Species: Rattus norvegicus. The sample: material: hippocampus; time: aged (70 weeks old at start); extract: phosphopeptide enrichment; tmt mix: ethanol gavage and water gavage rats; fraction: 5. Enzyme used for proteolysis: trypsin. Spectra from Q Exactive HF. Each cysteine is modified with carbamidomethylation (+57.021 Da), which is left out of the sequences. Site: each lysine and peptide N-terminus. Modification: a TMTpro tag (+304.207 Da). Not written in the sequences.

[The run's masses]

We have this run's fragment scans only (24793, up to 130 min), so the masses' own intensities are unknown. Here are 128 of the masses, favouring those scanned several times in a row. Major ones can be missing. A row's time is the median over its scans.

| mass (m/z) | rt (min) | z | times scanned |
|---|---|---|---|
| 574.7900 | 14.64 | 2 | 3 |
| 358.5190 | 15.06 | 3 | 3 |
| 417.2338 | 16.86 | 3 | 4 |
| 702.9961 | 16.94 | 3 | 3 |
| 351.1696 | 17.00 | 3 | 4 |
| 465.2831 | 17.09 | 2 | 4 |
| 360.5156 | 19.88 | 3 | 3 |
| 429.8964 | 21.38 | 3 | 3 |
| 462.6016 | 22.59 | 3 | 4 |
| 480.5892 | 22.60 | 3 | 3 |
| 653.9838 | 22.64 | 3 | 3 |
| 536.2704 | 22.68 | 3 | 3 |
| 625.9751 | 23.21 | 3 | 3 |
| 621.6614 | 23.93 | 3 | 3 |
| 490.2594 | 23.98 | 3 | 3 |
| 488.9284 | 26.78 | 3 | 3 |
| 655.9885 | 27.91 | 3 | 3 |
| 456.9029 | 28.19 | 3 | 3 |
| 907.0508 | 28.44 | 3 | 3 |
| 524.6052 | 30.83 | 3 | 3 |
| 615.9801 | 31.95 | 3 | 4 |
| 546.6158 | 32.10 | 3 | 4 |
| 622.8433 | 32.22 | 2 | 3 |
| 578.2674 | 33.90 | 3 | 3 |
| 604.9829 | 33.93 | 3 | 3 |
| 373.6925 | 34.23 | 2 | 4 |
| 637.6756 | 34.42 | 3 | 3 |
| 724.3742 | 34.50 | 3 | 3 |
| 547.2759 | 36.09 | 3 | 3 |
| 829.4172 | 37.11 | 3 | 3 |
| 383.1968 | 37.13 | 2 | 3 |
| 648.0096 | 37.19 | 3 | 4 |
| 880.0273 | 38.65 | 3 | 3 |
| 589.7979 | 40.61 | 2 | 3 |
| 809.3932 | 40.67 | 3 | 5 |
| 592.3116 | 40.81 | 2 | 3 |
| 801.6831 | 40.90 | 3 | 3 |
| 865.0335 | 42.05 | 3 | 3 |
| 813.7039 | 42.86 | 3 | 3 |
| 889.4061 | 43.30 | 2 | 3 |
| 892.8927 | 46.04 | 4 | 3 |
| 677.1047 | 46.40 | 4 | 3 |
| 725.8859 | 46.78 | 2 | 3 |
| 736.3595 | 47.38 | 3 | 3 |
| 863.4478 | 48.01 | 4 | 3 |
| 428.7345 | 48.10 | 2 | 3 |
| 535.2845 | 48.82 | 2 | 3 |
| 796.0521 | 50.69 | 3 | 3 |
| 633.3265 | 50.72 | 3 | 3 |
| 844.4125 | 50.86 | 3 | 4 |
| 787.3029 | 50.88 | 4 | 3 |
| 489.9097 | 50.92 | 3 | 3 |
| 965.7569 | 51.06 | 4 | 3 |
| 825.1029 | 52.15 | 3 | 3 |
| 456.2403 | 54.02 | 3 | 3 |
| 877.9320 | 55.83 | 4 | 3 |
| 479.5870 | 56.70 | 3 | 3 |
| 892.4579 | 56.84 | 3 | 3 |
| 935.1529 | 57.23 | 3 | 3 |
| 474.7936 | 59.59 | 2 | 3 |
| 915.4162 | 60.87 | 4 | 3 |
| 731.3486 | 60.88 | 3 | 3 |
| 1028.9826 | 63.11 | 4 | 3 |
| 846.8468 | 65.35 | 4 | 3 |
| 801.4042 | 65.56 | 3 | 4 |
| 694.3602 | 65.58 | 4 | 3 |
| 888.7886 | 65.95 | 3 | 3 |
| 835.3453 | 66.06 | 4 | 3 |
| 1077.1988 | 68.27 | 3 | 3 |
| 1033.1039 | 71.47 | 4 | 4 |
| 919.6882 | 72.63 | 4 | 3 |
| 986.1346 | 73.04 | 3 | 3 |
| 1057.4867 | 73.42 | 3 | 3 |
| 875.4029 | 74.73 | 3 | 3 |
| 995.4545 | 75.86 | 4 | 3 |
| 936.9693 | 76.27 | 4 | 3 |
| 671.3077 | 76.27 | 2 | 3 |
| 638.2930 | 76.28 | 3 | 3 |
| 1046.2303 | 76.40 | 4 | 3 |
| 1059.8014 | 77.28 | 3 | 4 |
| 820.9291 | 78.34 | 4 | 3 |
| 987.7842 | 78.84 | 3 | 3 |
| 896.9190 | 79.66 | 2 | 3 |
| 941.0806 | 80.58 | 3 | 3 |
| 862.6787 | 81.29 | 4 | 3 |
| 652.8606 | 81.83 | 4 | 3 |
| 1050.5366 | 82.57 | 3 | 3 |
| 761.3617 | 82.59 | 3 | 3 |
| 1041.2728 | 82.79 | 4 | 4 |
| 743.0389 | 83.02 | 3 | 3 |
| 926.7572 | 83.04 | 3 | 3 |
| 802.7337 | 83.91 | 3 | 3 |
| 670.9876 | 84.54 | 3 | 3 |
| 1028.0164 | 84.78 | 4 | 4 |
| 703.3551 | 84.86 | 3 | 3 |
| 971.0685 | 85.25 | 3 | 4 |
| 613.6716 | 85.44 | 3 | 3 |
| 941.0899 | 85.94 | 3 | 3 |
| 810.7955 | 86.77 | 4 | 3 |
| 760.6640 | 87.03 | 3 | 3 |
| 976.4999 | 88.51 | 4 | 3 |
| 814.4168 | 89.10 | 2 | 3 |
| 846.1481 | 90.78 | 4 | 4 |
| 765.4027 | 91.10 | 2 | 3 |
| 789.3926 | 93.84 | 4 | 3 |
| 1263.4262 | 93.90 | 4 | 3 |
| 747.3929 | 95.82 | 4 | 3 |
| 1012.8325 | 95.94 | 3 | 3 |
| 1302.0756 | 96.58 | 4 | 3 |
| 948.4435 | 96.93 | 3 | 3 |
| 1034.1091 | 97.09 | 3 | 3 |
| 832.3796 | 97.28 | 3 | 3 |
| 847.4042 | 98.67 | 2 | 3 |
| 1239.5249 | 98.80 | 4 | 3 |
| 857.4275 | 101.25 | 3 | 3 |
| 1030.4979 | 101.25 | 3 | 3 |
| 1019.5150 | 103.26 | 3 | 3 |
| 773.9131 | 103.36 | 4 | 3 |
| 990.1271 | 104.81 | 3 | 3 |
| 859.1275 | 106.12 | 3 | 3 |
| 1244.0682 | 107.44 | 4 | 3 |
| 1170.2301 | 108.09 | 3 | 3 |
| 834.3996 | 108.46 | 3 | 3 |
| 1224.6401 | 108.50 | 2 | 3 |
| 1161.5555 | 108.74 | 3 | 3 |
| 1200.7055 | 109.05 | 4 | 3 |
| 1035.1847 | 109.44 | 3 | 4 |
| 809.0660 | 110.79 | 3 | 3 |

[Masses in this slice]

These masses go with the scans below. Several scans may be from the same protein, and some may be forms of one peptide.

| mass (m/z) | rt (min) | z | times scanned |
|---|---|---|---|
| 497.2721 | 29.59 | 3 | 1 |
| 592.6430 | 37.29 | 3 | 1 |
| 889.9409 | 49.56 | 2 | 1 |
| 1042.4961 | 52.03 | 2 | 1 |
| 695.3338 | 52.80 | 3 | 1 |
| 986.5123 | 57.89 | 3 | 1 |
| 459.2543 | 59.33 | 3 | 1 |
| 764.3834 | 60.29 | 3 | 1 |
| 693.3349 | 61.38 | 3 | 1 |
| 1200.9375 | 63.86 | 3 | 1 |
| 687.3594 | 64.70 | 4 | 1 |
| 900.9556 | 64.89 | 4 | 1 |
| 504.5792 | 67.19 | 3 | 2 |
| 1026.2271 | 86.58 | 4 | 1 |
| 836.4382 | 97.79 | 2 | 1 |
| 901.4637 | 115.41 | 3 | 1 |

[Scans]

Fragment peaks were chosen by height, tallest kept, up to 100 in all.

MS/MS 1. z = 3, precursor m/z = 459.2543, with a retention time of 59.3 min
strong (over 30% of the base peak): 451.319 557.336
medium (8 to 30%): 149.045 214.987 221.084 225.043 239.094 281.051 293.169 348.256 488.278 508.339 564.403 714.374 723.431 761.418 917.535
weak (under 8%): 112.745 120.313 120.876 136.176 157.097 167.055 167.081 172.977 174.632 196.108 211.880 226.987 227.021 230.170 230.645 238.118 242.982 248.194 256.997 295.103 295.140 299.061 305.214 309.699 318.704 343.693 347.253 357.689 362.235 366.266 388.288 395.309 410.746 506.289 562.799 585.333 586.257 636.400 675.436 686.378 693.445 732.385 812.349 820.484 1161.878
Possible peptides: {"GGS(+79.97)PEIK": 0.99}
Fragment matches: 305.214 tag ion, 362.235 b1, 451.319 y1, 488.278 b3-H3PO4, 564.403 y2, 585.333 b4-H3PO4, 586.257 b3, 675.436 y3-H2O, 693.445 y3, 714.374 b5-H3PO4, 812.349 b5

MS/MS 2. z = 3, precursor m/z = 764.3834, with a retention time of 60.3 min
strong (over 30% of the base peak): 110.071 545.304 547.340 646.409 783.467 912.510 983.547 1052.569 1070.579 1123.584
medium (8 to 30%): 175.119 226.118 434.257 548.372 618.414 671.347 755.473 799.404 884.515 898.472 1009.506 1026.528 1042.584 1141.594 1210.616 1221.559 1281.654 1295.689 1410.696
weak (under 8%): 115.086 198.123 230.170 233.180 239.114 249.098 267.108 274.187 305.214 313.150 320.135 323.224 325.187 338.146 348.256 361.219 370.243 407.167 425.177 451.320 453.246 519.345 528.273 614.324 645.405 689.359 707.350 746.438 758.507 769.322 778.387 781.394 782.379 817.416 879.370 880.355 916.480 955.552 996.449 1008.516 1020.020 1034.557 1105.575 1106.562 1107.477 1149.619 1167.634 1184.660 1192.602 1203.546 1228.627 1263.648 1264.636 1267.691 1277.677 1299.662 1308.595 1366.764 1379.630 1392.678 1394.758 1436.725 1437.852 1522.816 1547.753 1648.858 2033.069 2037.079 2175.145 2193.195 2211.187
Possible peptides: {"ELVHEASPQVQGS(+79.97)PSSVR": 0.99}
Fragment matches: 110.071 imm. H, 175.119 y1, 198.123 int(PQ-CO), 226.118 int(PQ), 239.114 int(HE-CO), 249.098 int(HE-H2O), 267.108 int(HE), 274.187 y2, 305.214 tag ion, 313.150 int(SPQ), 320.135 int(HEA-H2O), 325.187 int(PQV), 338.146 int(HEA), 361.219 y3, 425.177 int(HEAS), 434.257 b1, 453.246 int(PQVQ), 519.345 a2, 528.273 y5-NH3, 545.304 y5, 547.340 b2, 614.324 y6-H3PO4, 618.414 a3, 646.409 b3, 671.347 y7-H3PO4, 755.473 a4, 769.322 y7, 783.467 b4, 799.404 y8-H3PO4, 879.370 y8-H2O, 880.355 y8-NH3, 884.515 a5, 898.472 y9-H3PO4, 912.510 b5, 955.552 a6, 983.547 b6, 996.449 y9, 1026.528 y10-H3PO4, 1042.584 a7, 1052.569 b7-H2O, 1070.579 b7, 1107.477 y10-NH3, 1123.584 y11-H3PO4, 1149.619 b8-H2O, 1167.634 b8, 1203.546 y11-H2O, 1210.616 y12-H3PO4, 1221.559 y11, 1267.691 a9, 1277.677 b9-H2O, 1281.654 y13-H3PO4, 1295.689 b9, 1308.595 y12, 1366.764 a10, 1379.630 y13, 1394.758 b10, 1410.696 y14-H3PO4, 1522.816 b11, 1547.753 y15-H3PO4, 1648.858 b13-H3PO4

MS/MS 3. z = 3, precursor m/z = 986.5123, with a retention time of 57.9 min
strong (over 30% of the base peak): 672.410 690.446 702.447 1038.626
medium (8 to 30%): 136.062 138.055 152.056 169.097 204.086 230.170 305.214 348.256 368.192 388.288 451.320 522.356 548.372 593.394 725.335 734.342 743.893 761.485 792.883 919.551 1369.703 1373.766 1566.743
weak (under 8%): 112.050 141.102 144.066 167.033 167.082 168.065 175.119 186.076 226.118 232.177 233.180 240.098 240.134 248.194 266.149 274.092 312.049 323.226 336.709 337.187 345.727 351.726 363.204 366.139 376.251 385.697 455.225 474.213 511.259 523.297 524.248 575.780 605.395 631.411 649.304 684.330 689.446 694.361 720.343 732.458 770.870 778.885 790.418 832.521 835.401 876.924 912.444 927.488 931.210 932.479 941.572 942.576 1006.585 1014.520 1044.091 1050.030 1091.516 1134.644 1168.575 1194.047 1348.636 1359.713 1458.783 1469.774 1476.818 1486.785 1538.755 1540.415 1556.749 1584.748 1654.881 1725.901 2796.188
Possible peptides: {"GRAT(+79.97)PATEESTVPAAQSSAAPAAK": 0.98}
Fragment matches: 141.102 int(PA-CO), 169.097 int(PA), 240.134 int(PAA), 305.214 tag ion, 336.709 b4-H3PO4^2, 345.727 y4^2, 368.192 int(PAAQ), 385.697 b4^2, 451.320 y1, 455.225 int(PAAQS), 511.259 b7-H2O^2, 522.356 y2, 575.780 b8-H2O^2, 593.394 y3, 649.304 b9^2, 672.410 b4-H3PO4, 690.446 y4, 694.361 b11-H3PO4^2, 734.342 b11-H2O^2, 743.893 b12-H3PO4^2, 761.485 y5, 792.883 b12^2, 832.521 y6, 876.924 b14^2, 912.444 b15^2, 919.551 y7, 927.488 b16-H3PO4^2, 1006.585 y8, 1014.520 b18-H3PO4^2, 1050.030 b19-H3PO4^2, 1134.644 y9, 1168.575 b8, 1373.766 y12, 1486.785 b12-H3PO4, 1566.743 b12-H2O, 1584.748 b12, 1654.881 b14-H3PO4, 1725.901 b15-H3PO4

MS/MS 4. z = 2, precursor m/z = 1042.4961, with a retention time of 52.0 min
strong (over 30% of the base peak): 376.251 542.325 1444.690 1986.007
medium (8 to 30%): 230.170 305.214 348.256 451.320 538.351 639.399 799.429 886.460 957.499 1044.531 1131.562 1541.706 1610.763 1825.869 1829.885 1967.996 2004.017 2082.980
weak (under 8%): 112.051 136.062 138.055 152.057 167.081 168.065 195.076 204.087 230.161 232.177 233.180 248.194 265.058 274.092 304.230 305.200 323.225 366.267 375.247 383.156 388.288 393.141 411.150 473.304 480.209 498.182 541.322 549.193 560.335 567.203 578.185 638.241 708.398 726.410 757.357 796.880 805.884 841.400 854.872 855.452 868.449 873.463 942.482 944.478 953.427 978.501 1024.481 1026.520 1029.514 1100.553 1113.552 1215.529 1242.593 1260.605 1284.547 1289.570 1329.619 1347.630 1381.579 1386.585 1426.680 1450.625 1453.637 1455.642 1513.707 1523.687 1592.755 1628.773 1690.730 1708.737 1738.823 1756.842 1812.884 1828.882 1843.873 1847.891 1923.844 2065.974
Possible peptides: {"APS(+79.97)PSESSASCTSK": 0.80, "APSPS(+79.97)ESSASCTSK": 0.15}
Positional isomers that this scan does not fully resolve.
Fragment matches (first sequence): 265.058 int(PS(+79.97)), 305.214 tag ion, 348.256 a1, 376.251 b1, 451.320 y1, 473.304 b2, 538.351 y2, 542.325 b3-H3PO4, 578.185 int(PS(+79.97)PSE), 639.399 y3, 726.410 b5-H3PO4, 757.357 y12-H3PO4^2, 799.429 y4, 805.884 y13-H3PO4^2, 854.872 y13^2, 855.452 b6-H3PO4, 868.449 y5-H2O, 886.460 y5, 942.482 b7-H3PO4, 953.427 b6, 957.499 y6, 1026.520 y7-H2O, 1029.514 b8-H3PO4, 1044.531 y7, 1100.553 b9-H3PO4, 1113.552 y8-H2O, 1131.562 y8, 1242.593 y9-H2O, 1260.605 y9, 1329.619 y10-H2O, 1347.630 y10, 1426.680 y11-H2O, 1444.690 y11, 1513.707 y12-H3PO4, 1610.763 y13-H3PO4, 1690.730 y13-H2O, 1708.737 y13

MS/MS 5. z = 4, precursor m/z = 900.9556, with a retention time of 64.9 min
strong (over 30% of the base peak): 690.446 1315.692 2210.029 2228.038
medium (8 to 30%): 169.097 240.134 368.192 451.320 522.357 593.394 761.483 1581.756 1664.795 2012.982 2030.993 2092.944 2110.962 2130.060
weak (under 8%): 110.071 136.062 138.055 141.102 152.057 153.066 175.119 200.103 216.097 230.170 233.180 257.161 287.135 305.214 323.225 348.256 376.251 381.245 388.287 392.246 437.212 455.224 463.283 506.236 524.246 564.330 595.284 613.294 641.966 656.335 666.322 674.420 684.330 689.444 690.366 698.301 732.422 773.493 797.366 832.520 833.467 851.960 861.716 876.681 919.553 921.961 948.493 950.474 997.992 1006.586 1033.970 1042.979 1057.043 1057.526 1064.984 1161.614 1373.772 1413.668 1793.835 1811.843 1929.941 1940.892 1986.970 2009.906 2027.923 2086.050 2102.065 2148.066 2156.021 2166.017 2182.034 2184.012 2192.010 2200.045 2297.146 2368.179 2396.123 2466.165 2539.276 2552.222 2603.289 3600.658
Compared with scan 3, the neutral mass is about 643.28 Da heavier. Recurring here: scan 3's y2, y3, y4, y5, y6, y7, y8 and y12. Moved by the same mass: scan 3's b8 to 1811.843 (b15 here), b12 to 2228.038 (b19 here).
Possible peptides: {"SATPATDGRAT(+79.97)PATEESTVPAAQSSAAPAAK": 0.99}
Fragment matches: 141.102 int(PA-CO), 169.097 int(PA), 200.103 int(AQ), 216.097 int(QS), 240.134 int(PAA), 287.135 int(AQS), 305.214 tag ion, 368.192 int(PAAQ), 381.245 y5^2, 392.246 b1, 451.320 y1, 455.224 int(PAAQS), 463.283 b2, 522.357 y2, 564.330 b3, 593.394 y3, 690.446 y4, 732.422 b5, 761.483 y5, 832.520 y6, 833.467 b6, 919.553 y7, 921.961 b16-H3PO4^2, 948.493 b7, 1006.586 y8, 1064.984 b18^2, 1161.614 b9, 1315.692 b11-H3PO4, 1373.772 y12, 1413.668 b11, 1581.756 b13, 1664.795 b14-H2O, 1793.835 b15-H2O, 1811.843 b15, 1929.941 b17-H3PO4, 1940.892 b16, 2009.906 b17-H2O, 2027.923 b17, 2030.993 b18-H3PO4, 2110.962 b18-H2O, 2130.060 b19-H3PO4, 2200.045 a19, 2210.029 b19-H2O, 2228.038 b19, 2396.123 b21

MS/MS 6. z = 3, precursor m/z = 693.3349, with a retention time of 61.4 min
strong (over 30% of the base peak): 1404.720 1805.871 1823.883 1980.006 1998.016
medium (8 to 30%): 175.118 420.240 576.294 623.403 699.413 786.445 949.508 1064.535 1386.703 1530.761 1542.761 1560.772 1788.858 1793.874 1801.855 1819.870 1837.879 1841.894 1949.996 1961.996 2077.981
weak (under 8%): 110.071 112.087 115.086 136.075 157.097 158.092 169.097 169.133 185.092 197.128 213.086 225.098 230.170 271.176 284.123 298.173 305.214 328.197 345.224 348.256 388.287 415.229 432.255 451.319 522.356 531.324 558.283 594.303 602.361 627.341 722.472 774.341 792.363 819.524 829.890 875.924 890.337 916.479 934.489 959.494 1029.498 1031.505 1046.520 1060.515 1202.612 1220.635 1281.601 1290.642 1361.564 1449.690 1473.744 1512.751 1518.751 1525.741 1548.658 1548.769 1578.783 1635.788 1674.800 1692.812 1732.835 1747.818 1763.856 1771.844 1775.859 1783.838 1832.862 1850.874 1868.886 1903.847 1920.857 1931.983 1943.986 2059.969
Possible peptides: {"DSS(+79.97)PSRDYSPAVSGLR": 0.70, "DSSPS(+79.97)RDYSPAVSGLR": 0.25}
Positional isomers that this scan does not fully resolve.
Fragment matches (first sequence): 112.087 imm. R-NH3, 136.075 imm. Y, 158.092 y1-NH3, 175.118 y1, 271.176 y2-NH3, 305.214 tag ion, 328.197 y3-NH3, 345.224 y3, 415.229 y4-NH3, 420.240 b1, 432.255 y4, 531.324 y5, 576.294 b3-H3PO4, 602.361 y6, 699.413 y7, 774.341 b11^2, 786.445 y8, 916.479 b6-H3PO4, 949.508 y9, 1031.505 b7-H3PO4, 1046.520 y10-H2O, 1064.535 y10, 1220.635 y11, 1281.601 b9-H3PO4, 1290.642 y12-NH3, 1361.564 b9-H2O, 1386.703 y13-H2O, 1404.720 y13, 1449.690 b11-H3PO4, 1473.744 y14-H3PO4, 1548.769 b12-H3PO4, 1560.772 y15-H3PO4, 1635.788 b13-H3PO4, 1692.812 b14-H3PO4, 2077.981 prec

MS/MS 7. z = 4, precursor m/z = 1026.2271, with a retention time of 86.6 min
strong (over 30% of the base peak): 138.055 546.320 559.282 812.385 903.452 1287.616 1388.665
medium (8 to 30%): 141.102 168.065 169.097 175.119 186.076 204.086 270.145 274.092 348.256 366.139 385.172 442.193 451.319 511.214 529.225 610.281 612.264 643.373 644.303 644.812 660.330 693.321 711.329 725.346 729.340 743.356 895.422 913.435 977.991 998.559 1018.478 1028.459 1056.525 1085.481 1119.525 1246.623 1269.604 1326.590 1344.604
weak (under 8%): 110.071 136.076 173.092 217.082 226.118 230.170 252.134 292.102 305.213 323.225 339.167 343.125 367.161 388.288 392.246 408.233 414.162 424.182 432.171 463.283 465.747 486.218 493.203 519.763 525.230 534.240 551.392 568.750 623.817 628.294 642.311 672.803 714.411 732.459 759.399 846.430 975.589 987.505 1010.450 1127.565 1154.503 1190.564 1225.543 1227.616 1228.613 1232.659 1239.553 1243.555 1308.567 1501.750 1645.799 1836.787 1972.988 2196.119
Possible peptides: {"SAT(+79.97)PATDGSATPATDGSVTPATDGSITPATDGSVTPATDR": 0.99}
Fragment matches: 141.102 int(PA-CO), 169.097 int(PA), 173.092 int(AT), 175.119 y1, 217.082 int(TD), 252.134 int(PAT-H2O), 270.145 int(PAT), 305.213 tag ion, 385.172 int(PATD), 392.246 b1, 442.193 int(PATDG), 463.283 b2, 529.225 int(PATDGS), 546.320 b3-H3PO4, 559.282 y5, 643.373 b4-H3PO4, 644.303 b3, 660.330 y6, 714.411 b5-H3PO4, 759.399 y7, 812.385 b5, 846.430 y8, 895.422 b6-H2O, 903.452 y9, 913.435 b6, 987.505 b8-H3PO4, 1010.450 b7-H2O, 1018.478 y10, 1028.459 b7, 1085.481 b8, 1119.525 y11, 1154.503 b9-H2O, 1190.564 y12, 1225.543 b10-H2O, 1243.555 b10, 1246.623 b11-H3PO4, 1269.604 y13-H2O, 1287.616 y13, 1326.590 b11-H2O, 1344.604 b11, 1388.665 y14, 1501.750 y15, 1645.799 y17

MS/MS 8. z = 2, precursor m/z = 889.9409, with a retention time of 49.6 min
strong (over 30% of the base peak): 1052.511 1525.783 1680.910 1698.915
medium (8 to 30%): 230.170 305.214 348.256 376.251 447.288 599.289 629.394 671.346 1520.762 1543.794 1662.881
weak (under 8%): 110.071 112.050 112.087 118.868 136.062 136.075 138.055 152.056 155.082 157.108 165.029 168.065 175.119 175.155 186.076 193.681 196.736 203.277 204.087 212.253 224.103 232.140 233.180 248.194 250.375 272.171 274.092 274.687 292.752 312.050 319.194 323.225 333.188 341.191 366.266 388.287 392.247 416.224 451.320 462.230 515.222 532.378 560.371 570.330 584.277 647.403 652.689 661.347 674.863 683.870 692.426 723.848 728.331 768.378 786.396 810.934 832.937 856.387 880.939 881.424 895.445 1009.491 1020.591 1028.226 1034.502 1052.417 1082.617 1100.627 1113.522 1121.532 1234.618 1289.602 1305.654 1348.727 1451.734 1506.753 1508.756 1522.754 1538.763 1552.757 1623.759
Possible peptides: {"AALS(+79.97)PVQEHETGR": 0.99}
Fragment matches: 110.071 imm. H, 112.087 imm. R-NH3, 157.108 y1-H2O, 175.119 y1, 232.140 y2, 305.214 tag ion, 333.188 y3, 348.256 a1, 376.251 b1, 447.288 b2, 462.230 y4, 532.378 a3, 560.371 b3, 599.289 y5, 629.394 b4-H3PO4, 674.863 b10-H3PO4^2, 723.848 b10^2, 728.331 y6, 856.387 y7, 880.939 prec-H2O^2, 881.424 prec-NH3^2, 1034.502 y9-H2O, 1052.511 y9, 1082.617 b8-H3PO4, 1121.532 y10-H3PO4, 1234.618 y11-H3PO4, 1305.654 y12-H3PO4, 1348.727 b10-H3PO4

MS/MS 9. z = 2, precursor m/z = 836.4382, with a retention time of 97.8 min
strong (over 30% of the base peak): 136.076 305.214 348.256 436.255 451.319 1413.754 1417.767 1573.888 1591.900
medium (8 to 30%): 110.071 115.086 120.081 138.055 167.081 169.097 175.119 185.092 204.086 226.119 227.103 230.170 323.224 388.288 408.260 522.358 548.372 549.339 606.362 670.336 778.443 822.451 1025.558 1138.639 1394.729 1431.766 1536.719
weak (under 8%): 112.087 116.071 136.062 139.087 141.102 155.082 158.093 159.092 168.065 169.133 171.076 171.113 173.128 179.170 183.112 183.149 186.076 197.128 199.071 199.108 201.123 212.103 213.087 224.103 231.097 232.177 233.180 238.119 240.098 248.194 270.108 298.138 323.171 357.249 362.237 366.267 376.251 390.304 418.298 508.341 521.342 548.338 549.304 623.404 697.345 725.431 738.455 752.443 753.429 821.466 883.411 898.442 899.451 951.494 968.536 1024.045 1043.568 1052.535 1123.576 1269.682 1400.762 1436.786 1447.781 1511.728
Possible peptides: {"MIGFS(+79.97)ETAK": 0.99}
Fragment matches: 120.081 imm. F, 305.214 tag ion, 408.260 a1, 436.255 b1, 451.319 y1, 521.342 a2, 522.358 y2, 549.339 b2, 606.362 b3, 623.404 y3, 725.431 a4, 752.443 y4, 753.429 b4, 821.466 y5-H3PO4, 822.451 b5-H3PO4, 951.494 b6-H3PO4, 968.536 y6-H3PO4, 1025.558 y7-H3PO4, 1052.535 b7-H3PO4, 1123.576 b8-H3PO4, 1138.639 y8-H3PO4

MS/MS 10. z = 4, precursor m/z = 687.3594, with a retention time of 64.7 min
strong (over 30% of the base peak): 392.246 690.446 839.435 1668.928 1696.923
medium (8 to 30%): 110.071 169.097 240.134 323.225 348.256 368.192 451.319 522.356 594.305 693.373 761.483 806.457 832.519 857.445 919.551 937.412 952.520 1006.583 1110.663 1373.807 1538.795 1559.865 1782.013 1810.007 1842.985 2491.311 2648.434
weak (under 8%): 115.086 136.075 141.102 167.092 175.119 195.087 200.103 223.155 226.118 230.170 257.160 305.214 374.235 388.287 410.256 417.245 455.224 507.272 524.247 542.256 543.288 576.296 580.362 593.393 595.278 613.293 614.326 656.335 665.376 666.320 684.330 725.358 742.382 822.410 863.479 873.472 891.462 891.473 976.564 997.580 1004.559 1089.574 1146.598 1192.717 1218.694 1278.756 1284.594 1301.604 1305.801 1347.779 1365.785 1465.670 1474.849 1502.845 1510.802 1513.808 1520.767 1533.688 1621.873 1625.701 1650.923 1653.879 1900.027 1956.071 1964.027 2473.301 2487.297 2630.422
Possible peptides: {"AT(+79.97)PATEESTVPAAQSSAAPAAK as its M+2 isotope": 0.75, "ATPAT(+79.97)EESTVPAAQSSAAPAAK as its M+2 isotope": 0.10}
Positional isomers that this scan does not fully resolve.
Fragment matches (first sequence): 305.214 tag ion, 348.256 a1, 451.319 y1, 522.356 y2, 593.393 y3, 690.446 y4, 725.358 b4, 761.483 y5, 832.519 y6, 919.551 y7, 1006.583 y8

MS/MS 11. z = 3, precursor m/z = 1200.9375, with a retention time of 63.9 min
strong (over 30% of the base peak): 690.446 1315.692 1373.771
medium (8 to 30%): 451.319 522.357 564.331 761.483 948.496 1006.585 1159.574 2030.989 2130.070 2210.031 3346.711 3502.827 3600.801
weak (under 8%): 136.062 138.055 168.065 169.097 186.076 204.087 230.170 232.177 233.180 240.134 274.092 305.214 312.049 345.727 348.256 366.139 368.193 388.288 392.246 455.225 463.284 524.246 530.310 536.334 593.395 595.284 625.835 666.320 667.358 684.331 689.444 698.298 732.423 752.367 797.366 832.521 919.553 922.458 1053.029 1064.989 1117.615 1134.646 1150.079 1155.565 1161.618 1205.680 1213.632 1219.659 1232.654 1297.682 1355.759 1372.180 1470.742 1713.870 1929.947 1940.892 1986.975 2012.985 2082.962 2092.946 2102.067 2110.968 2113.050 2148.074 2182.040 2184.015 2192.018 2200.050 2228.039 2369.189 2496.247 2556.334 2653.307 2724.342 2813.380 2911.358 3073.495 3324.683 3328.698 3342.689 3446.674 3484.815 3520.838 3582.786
Possible peptides: {"SATPATDGRATPAT(+79.97)EESTVPAAQSSAAPAAK": 0.45, "SATPATDGRAT(+79.97)PATEESTVPAAQSSAAPAAK": 0.40, "SATPATDGRATPATEES(+79.97)TVPAAQSSAAPAAK": 0.10}
Positional isomers that this scan does not fully resolve.
Fragment matches (first sequence): 169.097 int(PA), 240.134 int(PAA), 305.214 tag ion, 345.727 y4^2, 368.193 int(PAAQ), 392.246 b1, 451.319 y1, 455.225 int(PAAQS), 463.284 b2, 522.357 y2, 536.334 a3, 564.331 b3, 593.395 y3, 667.358 b11^2, 690.446 y4, 732.423 b5, 761.483 y5, 832.521 y6, 919.553 y7, 948.496 b7, 1006.585 y8, 1064.989 b18^2, 1117.615 y9-NH3, 1134.646 y9, 1161.618 b9, 1205.680 y10, 1232.654 b10, 1315.692 b11-H2O, 1355.759 y12-H2O, 1373.771 y12, 1713.870 b15-H3PO4, 1929.947 b17-H3PO4, 1940.892 b16, 2030.989 b18-H3PO4, 2110.968 b18-H2O, 2130.070 b19-H3PO4, 2200.050 a19, 2210.031 b19-H2O, 2228.039 b19, 2653.307 y24, 2813.380 b27-H3PO4, 2911.358 b27, 3600.801 prec

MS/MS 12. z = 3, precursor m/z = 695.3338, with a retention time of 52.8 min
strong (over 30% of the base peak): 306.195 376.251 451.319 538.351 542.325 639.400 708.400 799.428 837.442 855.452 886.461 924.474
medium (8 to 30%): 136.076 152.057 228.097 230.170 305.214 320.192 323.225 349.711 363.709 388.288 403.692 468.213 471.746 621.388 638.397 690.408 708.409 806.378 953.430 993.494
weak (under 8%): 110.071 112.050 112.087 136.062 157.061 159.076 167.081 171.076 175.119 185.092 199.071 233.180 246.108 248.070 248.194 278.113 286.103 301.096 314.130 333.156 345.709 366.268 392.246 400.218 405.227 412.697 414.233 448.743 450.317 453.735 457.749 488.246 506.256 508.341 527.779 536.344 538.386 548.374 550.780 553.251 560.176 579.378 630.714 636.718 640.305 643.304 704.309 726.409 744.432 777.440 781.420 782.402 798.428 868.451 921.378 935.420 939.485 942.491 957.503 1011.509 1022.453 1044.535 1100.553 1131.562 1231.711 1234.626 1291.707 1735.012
Possible peptides: {"APS(+79.97)PSESSASCTSK": 0.99}
Fragment matches: 159.076 int(SA), 167.081 int(PS-H2O), 185.092 int(PS), 228.097 int(SSA-H2O), 246.108 int(SSA), 248.070 int(SC), 305.214 tag ion, 376.251 b1, 400.218 y4^2, 451.319 y1, 538.351 y2, 542.325 b3-H3PO4, 621.388 y3-H2O, 639.400 y3, 640.305 b3, 726.409 b5-H3PO4, 781.420 y4-H2O, 782.402 y4-NH3, 799.428 y4, 806.378 b5-H2O, 855.452 b6-H3PO4, 868.451 y5-H2O, 886.461 y5, 935.420 b6-H2O, 939.485 y6-H2O, 942.491 b7-H3PO4, 953.430 b6, 957.503 y6, 1022.453 b7-H2O, 1044.535 y7, 1100.553 b9-H3PO4, 1131.562 y8

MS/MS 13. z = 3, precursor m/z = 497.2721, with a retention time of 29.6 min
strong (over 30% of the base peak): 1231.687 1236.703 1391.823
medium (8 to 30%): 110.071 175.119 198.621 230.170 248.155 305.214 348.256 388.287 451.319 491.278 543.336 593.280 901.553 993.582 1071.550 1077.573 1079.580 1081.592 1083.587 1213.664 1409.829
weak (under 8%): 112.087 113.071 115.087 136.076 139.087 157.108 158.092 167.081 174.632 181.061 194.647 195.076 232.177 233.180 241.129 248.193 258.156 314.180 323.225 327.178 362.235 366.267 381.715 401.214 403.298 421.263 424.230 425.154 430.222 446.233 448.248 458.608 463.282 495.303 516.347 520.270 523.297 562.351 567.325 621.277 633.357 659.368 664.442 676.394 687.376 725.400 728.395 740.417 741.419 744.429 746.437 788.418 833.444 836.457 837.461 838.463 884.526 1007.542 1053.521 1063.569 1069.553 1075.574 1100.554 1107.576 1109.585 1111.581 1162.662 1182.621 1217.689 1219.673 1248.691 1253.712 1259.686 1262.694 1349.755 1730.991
Possible peptides: {"GEPAS(+79.97)GKR": 0.90}
Fragment matches: 112.087 imm. R-NH3, 157.108 y1-H2O, 158.092 y1-NH3, 175.119 y1, 305.214 tag ion, 362.235 b1, 463.282 a2, 491.278 b2, 659.368 b4, 664.442 y3, 728.395 b5-H3PO4, 901.553 y6-H3PO4

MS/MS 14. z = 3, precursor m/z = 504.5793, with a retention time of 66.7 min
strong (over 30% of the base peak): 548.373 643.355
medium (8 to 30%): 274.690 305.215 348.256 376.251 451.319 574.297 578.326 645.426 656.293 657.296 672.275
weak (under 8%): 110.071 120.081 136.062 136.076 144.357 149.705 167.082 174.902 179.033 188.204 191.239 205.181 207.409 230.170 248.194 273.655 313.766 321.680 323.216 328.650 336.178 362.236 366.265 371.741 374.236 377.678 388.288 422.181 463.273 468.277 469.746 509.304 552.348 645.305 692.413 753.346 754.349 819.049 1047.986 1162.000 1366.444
Possible peptides: {"S(+79.97)MS(+79.97)PPPK": 0.99}
Fragment matches: 274.690 y2^2, 305.215 tag ion, 323.216 y3^2, 371.741 y4^2, 451.319 y1, 548.373 y2, 645.426 y3, 672.275 b3-H3PO4

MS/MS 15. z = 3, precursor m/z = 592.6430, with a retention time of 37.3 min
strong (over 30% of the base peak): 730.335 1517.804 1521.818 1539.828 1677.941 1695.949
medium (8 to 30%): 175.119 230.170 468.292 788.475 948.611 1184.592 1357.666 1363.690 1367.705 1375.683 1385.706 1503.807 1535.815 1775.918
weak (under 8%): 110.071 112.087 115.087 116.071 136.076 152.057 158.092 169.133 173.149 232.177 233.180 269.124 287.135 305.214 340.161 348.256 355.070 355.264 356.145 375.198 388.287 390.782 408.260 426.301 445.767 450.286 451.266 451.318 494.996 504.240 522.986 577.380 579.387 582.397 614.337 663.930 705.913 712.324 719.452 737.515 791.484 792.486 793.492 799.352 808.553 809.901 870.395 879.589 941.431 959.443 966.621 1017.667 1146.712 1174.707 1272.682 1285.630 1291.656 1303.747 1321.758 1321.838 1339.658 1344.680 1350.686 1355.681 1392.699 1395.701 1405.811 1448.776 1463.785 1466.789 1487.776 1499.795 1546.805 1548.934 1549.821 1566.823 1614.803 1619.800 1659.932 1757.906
Possible peptides: {"KAAS(+79.97)PEEAER": 0.99}
Fragment matches: 112.087 imm. R-NH3, 158.092 y1-NH3, 175.119 y1, 287.135 y2-NH3, 305.214 tag ion, 356.145 int(PEE), 375.198 y3, 504.240 y4, 712.324 y6-H2O, 730.335 y6, 737.515 b1, 799.352 y7-H3PO4, 808.553 b2, 870.395 y8-H3PO4, 879.589 b3, 941.431 y9-H3PO4, 948.611 b4-H3PO4, 1174.707 b6-H3PO4, 1272.682 b6, 1303.747 b7-H3PO4, 1775.918 prec

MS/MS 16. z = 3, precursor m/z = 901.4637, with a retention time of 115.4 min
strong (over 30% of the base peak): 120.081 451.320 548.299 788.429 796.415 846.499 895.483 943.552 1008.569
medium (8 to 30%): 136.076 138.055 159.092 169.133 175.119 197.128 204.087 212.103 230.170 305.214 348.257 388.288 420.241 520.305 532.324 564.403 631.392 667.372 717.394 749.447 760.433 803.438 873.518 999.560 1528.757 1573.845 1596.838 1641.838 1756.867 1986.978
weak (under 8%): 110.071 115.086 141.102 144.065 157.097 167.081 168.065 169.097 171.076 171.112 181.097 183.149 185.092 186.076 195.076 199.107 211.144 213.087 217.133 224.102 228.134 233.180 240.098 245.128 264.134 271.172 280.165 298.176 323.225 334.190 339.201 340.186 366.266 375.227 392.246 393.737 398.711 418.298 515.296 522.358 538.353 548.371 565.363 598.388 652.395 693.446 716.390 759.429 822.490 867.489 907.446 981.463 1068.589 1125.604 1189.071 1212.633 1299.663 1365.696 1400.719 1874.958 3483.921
Possible peptides: {"NTFEVIPVTSSGS(+79.97)PVGDVPFIR": 0.98}
Fragment matches: 120.081 imm. F, 175.119 y1, 280.165 int(PVT-H2O), 298.176 int(PVT), 305.214 tag ion, 515.296 y4-NH3, 520.305 b2, 532.324 y4, 631.392 y5, 667.372 b3, 796.415 b4, 803.438 y7, 867.489 a5, 895.483 b5, 999.560 y9, 1008.569 b6, 1068.589 y10-H3PO4, 1125.604 y11-H3PO4, 1212.633 y12-H3PO4, 1299.663 y13-H3PO4, 1400.719 y14-H3PO4, 1596.838 y16-H3PO4

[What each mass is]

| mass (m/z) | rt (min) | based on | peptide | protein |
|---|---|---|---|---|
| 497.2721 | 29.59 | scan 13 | GEPAS(+79.97)GKR | Nsf |
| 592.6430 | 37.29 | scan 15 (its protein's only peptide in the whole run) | KAAS(+79.97)PEEAER | Vhl (rests on one peptide) |
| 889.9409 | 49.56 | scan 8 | AALS(+79.97)PVQEHETGR | Mast1 |
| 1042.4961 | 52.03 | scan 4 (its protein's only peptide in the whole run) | APS(+79.97)PSESSASCTSK (site uncertain) | Rnf214 (rests on one peptide) |
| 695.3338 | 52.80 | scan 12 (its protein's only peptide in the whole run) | APS(+79.97)PSESSASCTSK | Rnf214 (rests on one peptide) |
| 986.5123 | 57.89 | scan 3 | GRAT(+79.97)PATEESTVPAAQSSAAPAAK | Camkv |
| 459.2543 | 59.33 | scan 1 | GGS(+79.97)PEIK | Mast1 |
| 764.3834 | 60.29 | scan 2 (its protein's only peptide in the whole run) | ELVHEASPQVQGS(+79.97)PSSVR | Zdbf2 (rests on one peptide) |
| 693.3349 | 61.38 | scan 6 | DSS(+79.97)PSRDYSPAVSGLR (site uncertain) | Mast1 |
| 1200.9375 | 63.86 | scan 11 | SATPATDGRATPAT(+79.97)EESTVPAAQSSAAPAAK (site uncertain) | Camkv |
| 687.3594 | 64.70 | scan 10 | AT(+79.97)PATEESTVPAAQSSAAPAAK as its M+2 isotope (site uncertain) | Camkv |
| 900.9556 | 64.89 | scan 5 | SATPATDGRAT(+79.97)PATEESTVPAAQSSAAPAAK | Camkv |
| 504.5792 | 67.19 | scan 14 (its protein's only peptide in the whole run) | S(+79.97)MS(+79.97)PPPK | Srsf6 (rests on one peptide) |
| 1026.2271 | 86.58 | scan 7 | SAT(+79.97)PATDGSATPATDGSVTPATDGSITPATDGSVTPATDR | Camkv |
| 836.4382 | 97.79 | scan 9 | MIGFS(+79.97)ETAK | Nsf |
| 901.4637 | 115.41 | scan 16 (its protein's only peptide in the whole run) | NTFEVIPVTSSGS(+79.97)PVGDVPFIR | Dip2b (rests on one peptide) |

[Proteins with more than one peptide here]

- Scans 1, 6 and 8: 3 peptides of Microtubule-associated serine/threonine-protein kinase 1 (Mast1, Q810W7). These scans cover residues 770-776, 952-967 and 1411-1423 of its 1570 residues.
- Scans 3, 5, 7, 10 and 11: 4 peptides of CaM kinase-like vesicle-associated protein (Camkv, Q63092). These scans cover residues 388-458 of its 504 residues.
- Scans 9 and 13: 2 peptides of Vesicle-fusing ATPase (Nsf, Q9QUL6). These scans cover residues 162-169 and 573-581 of its 744 residues.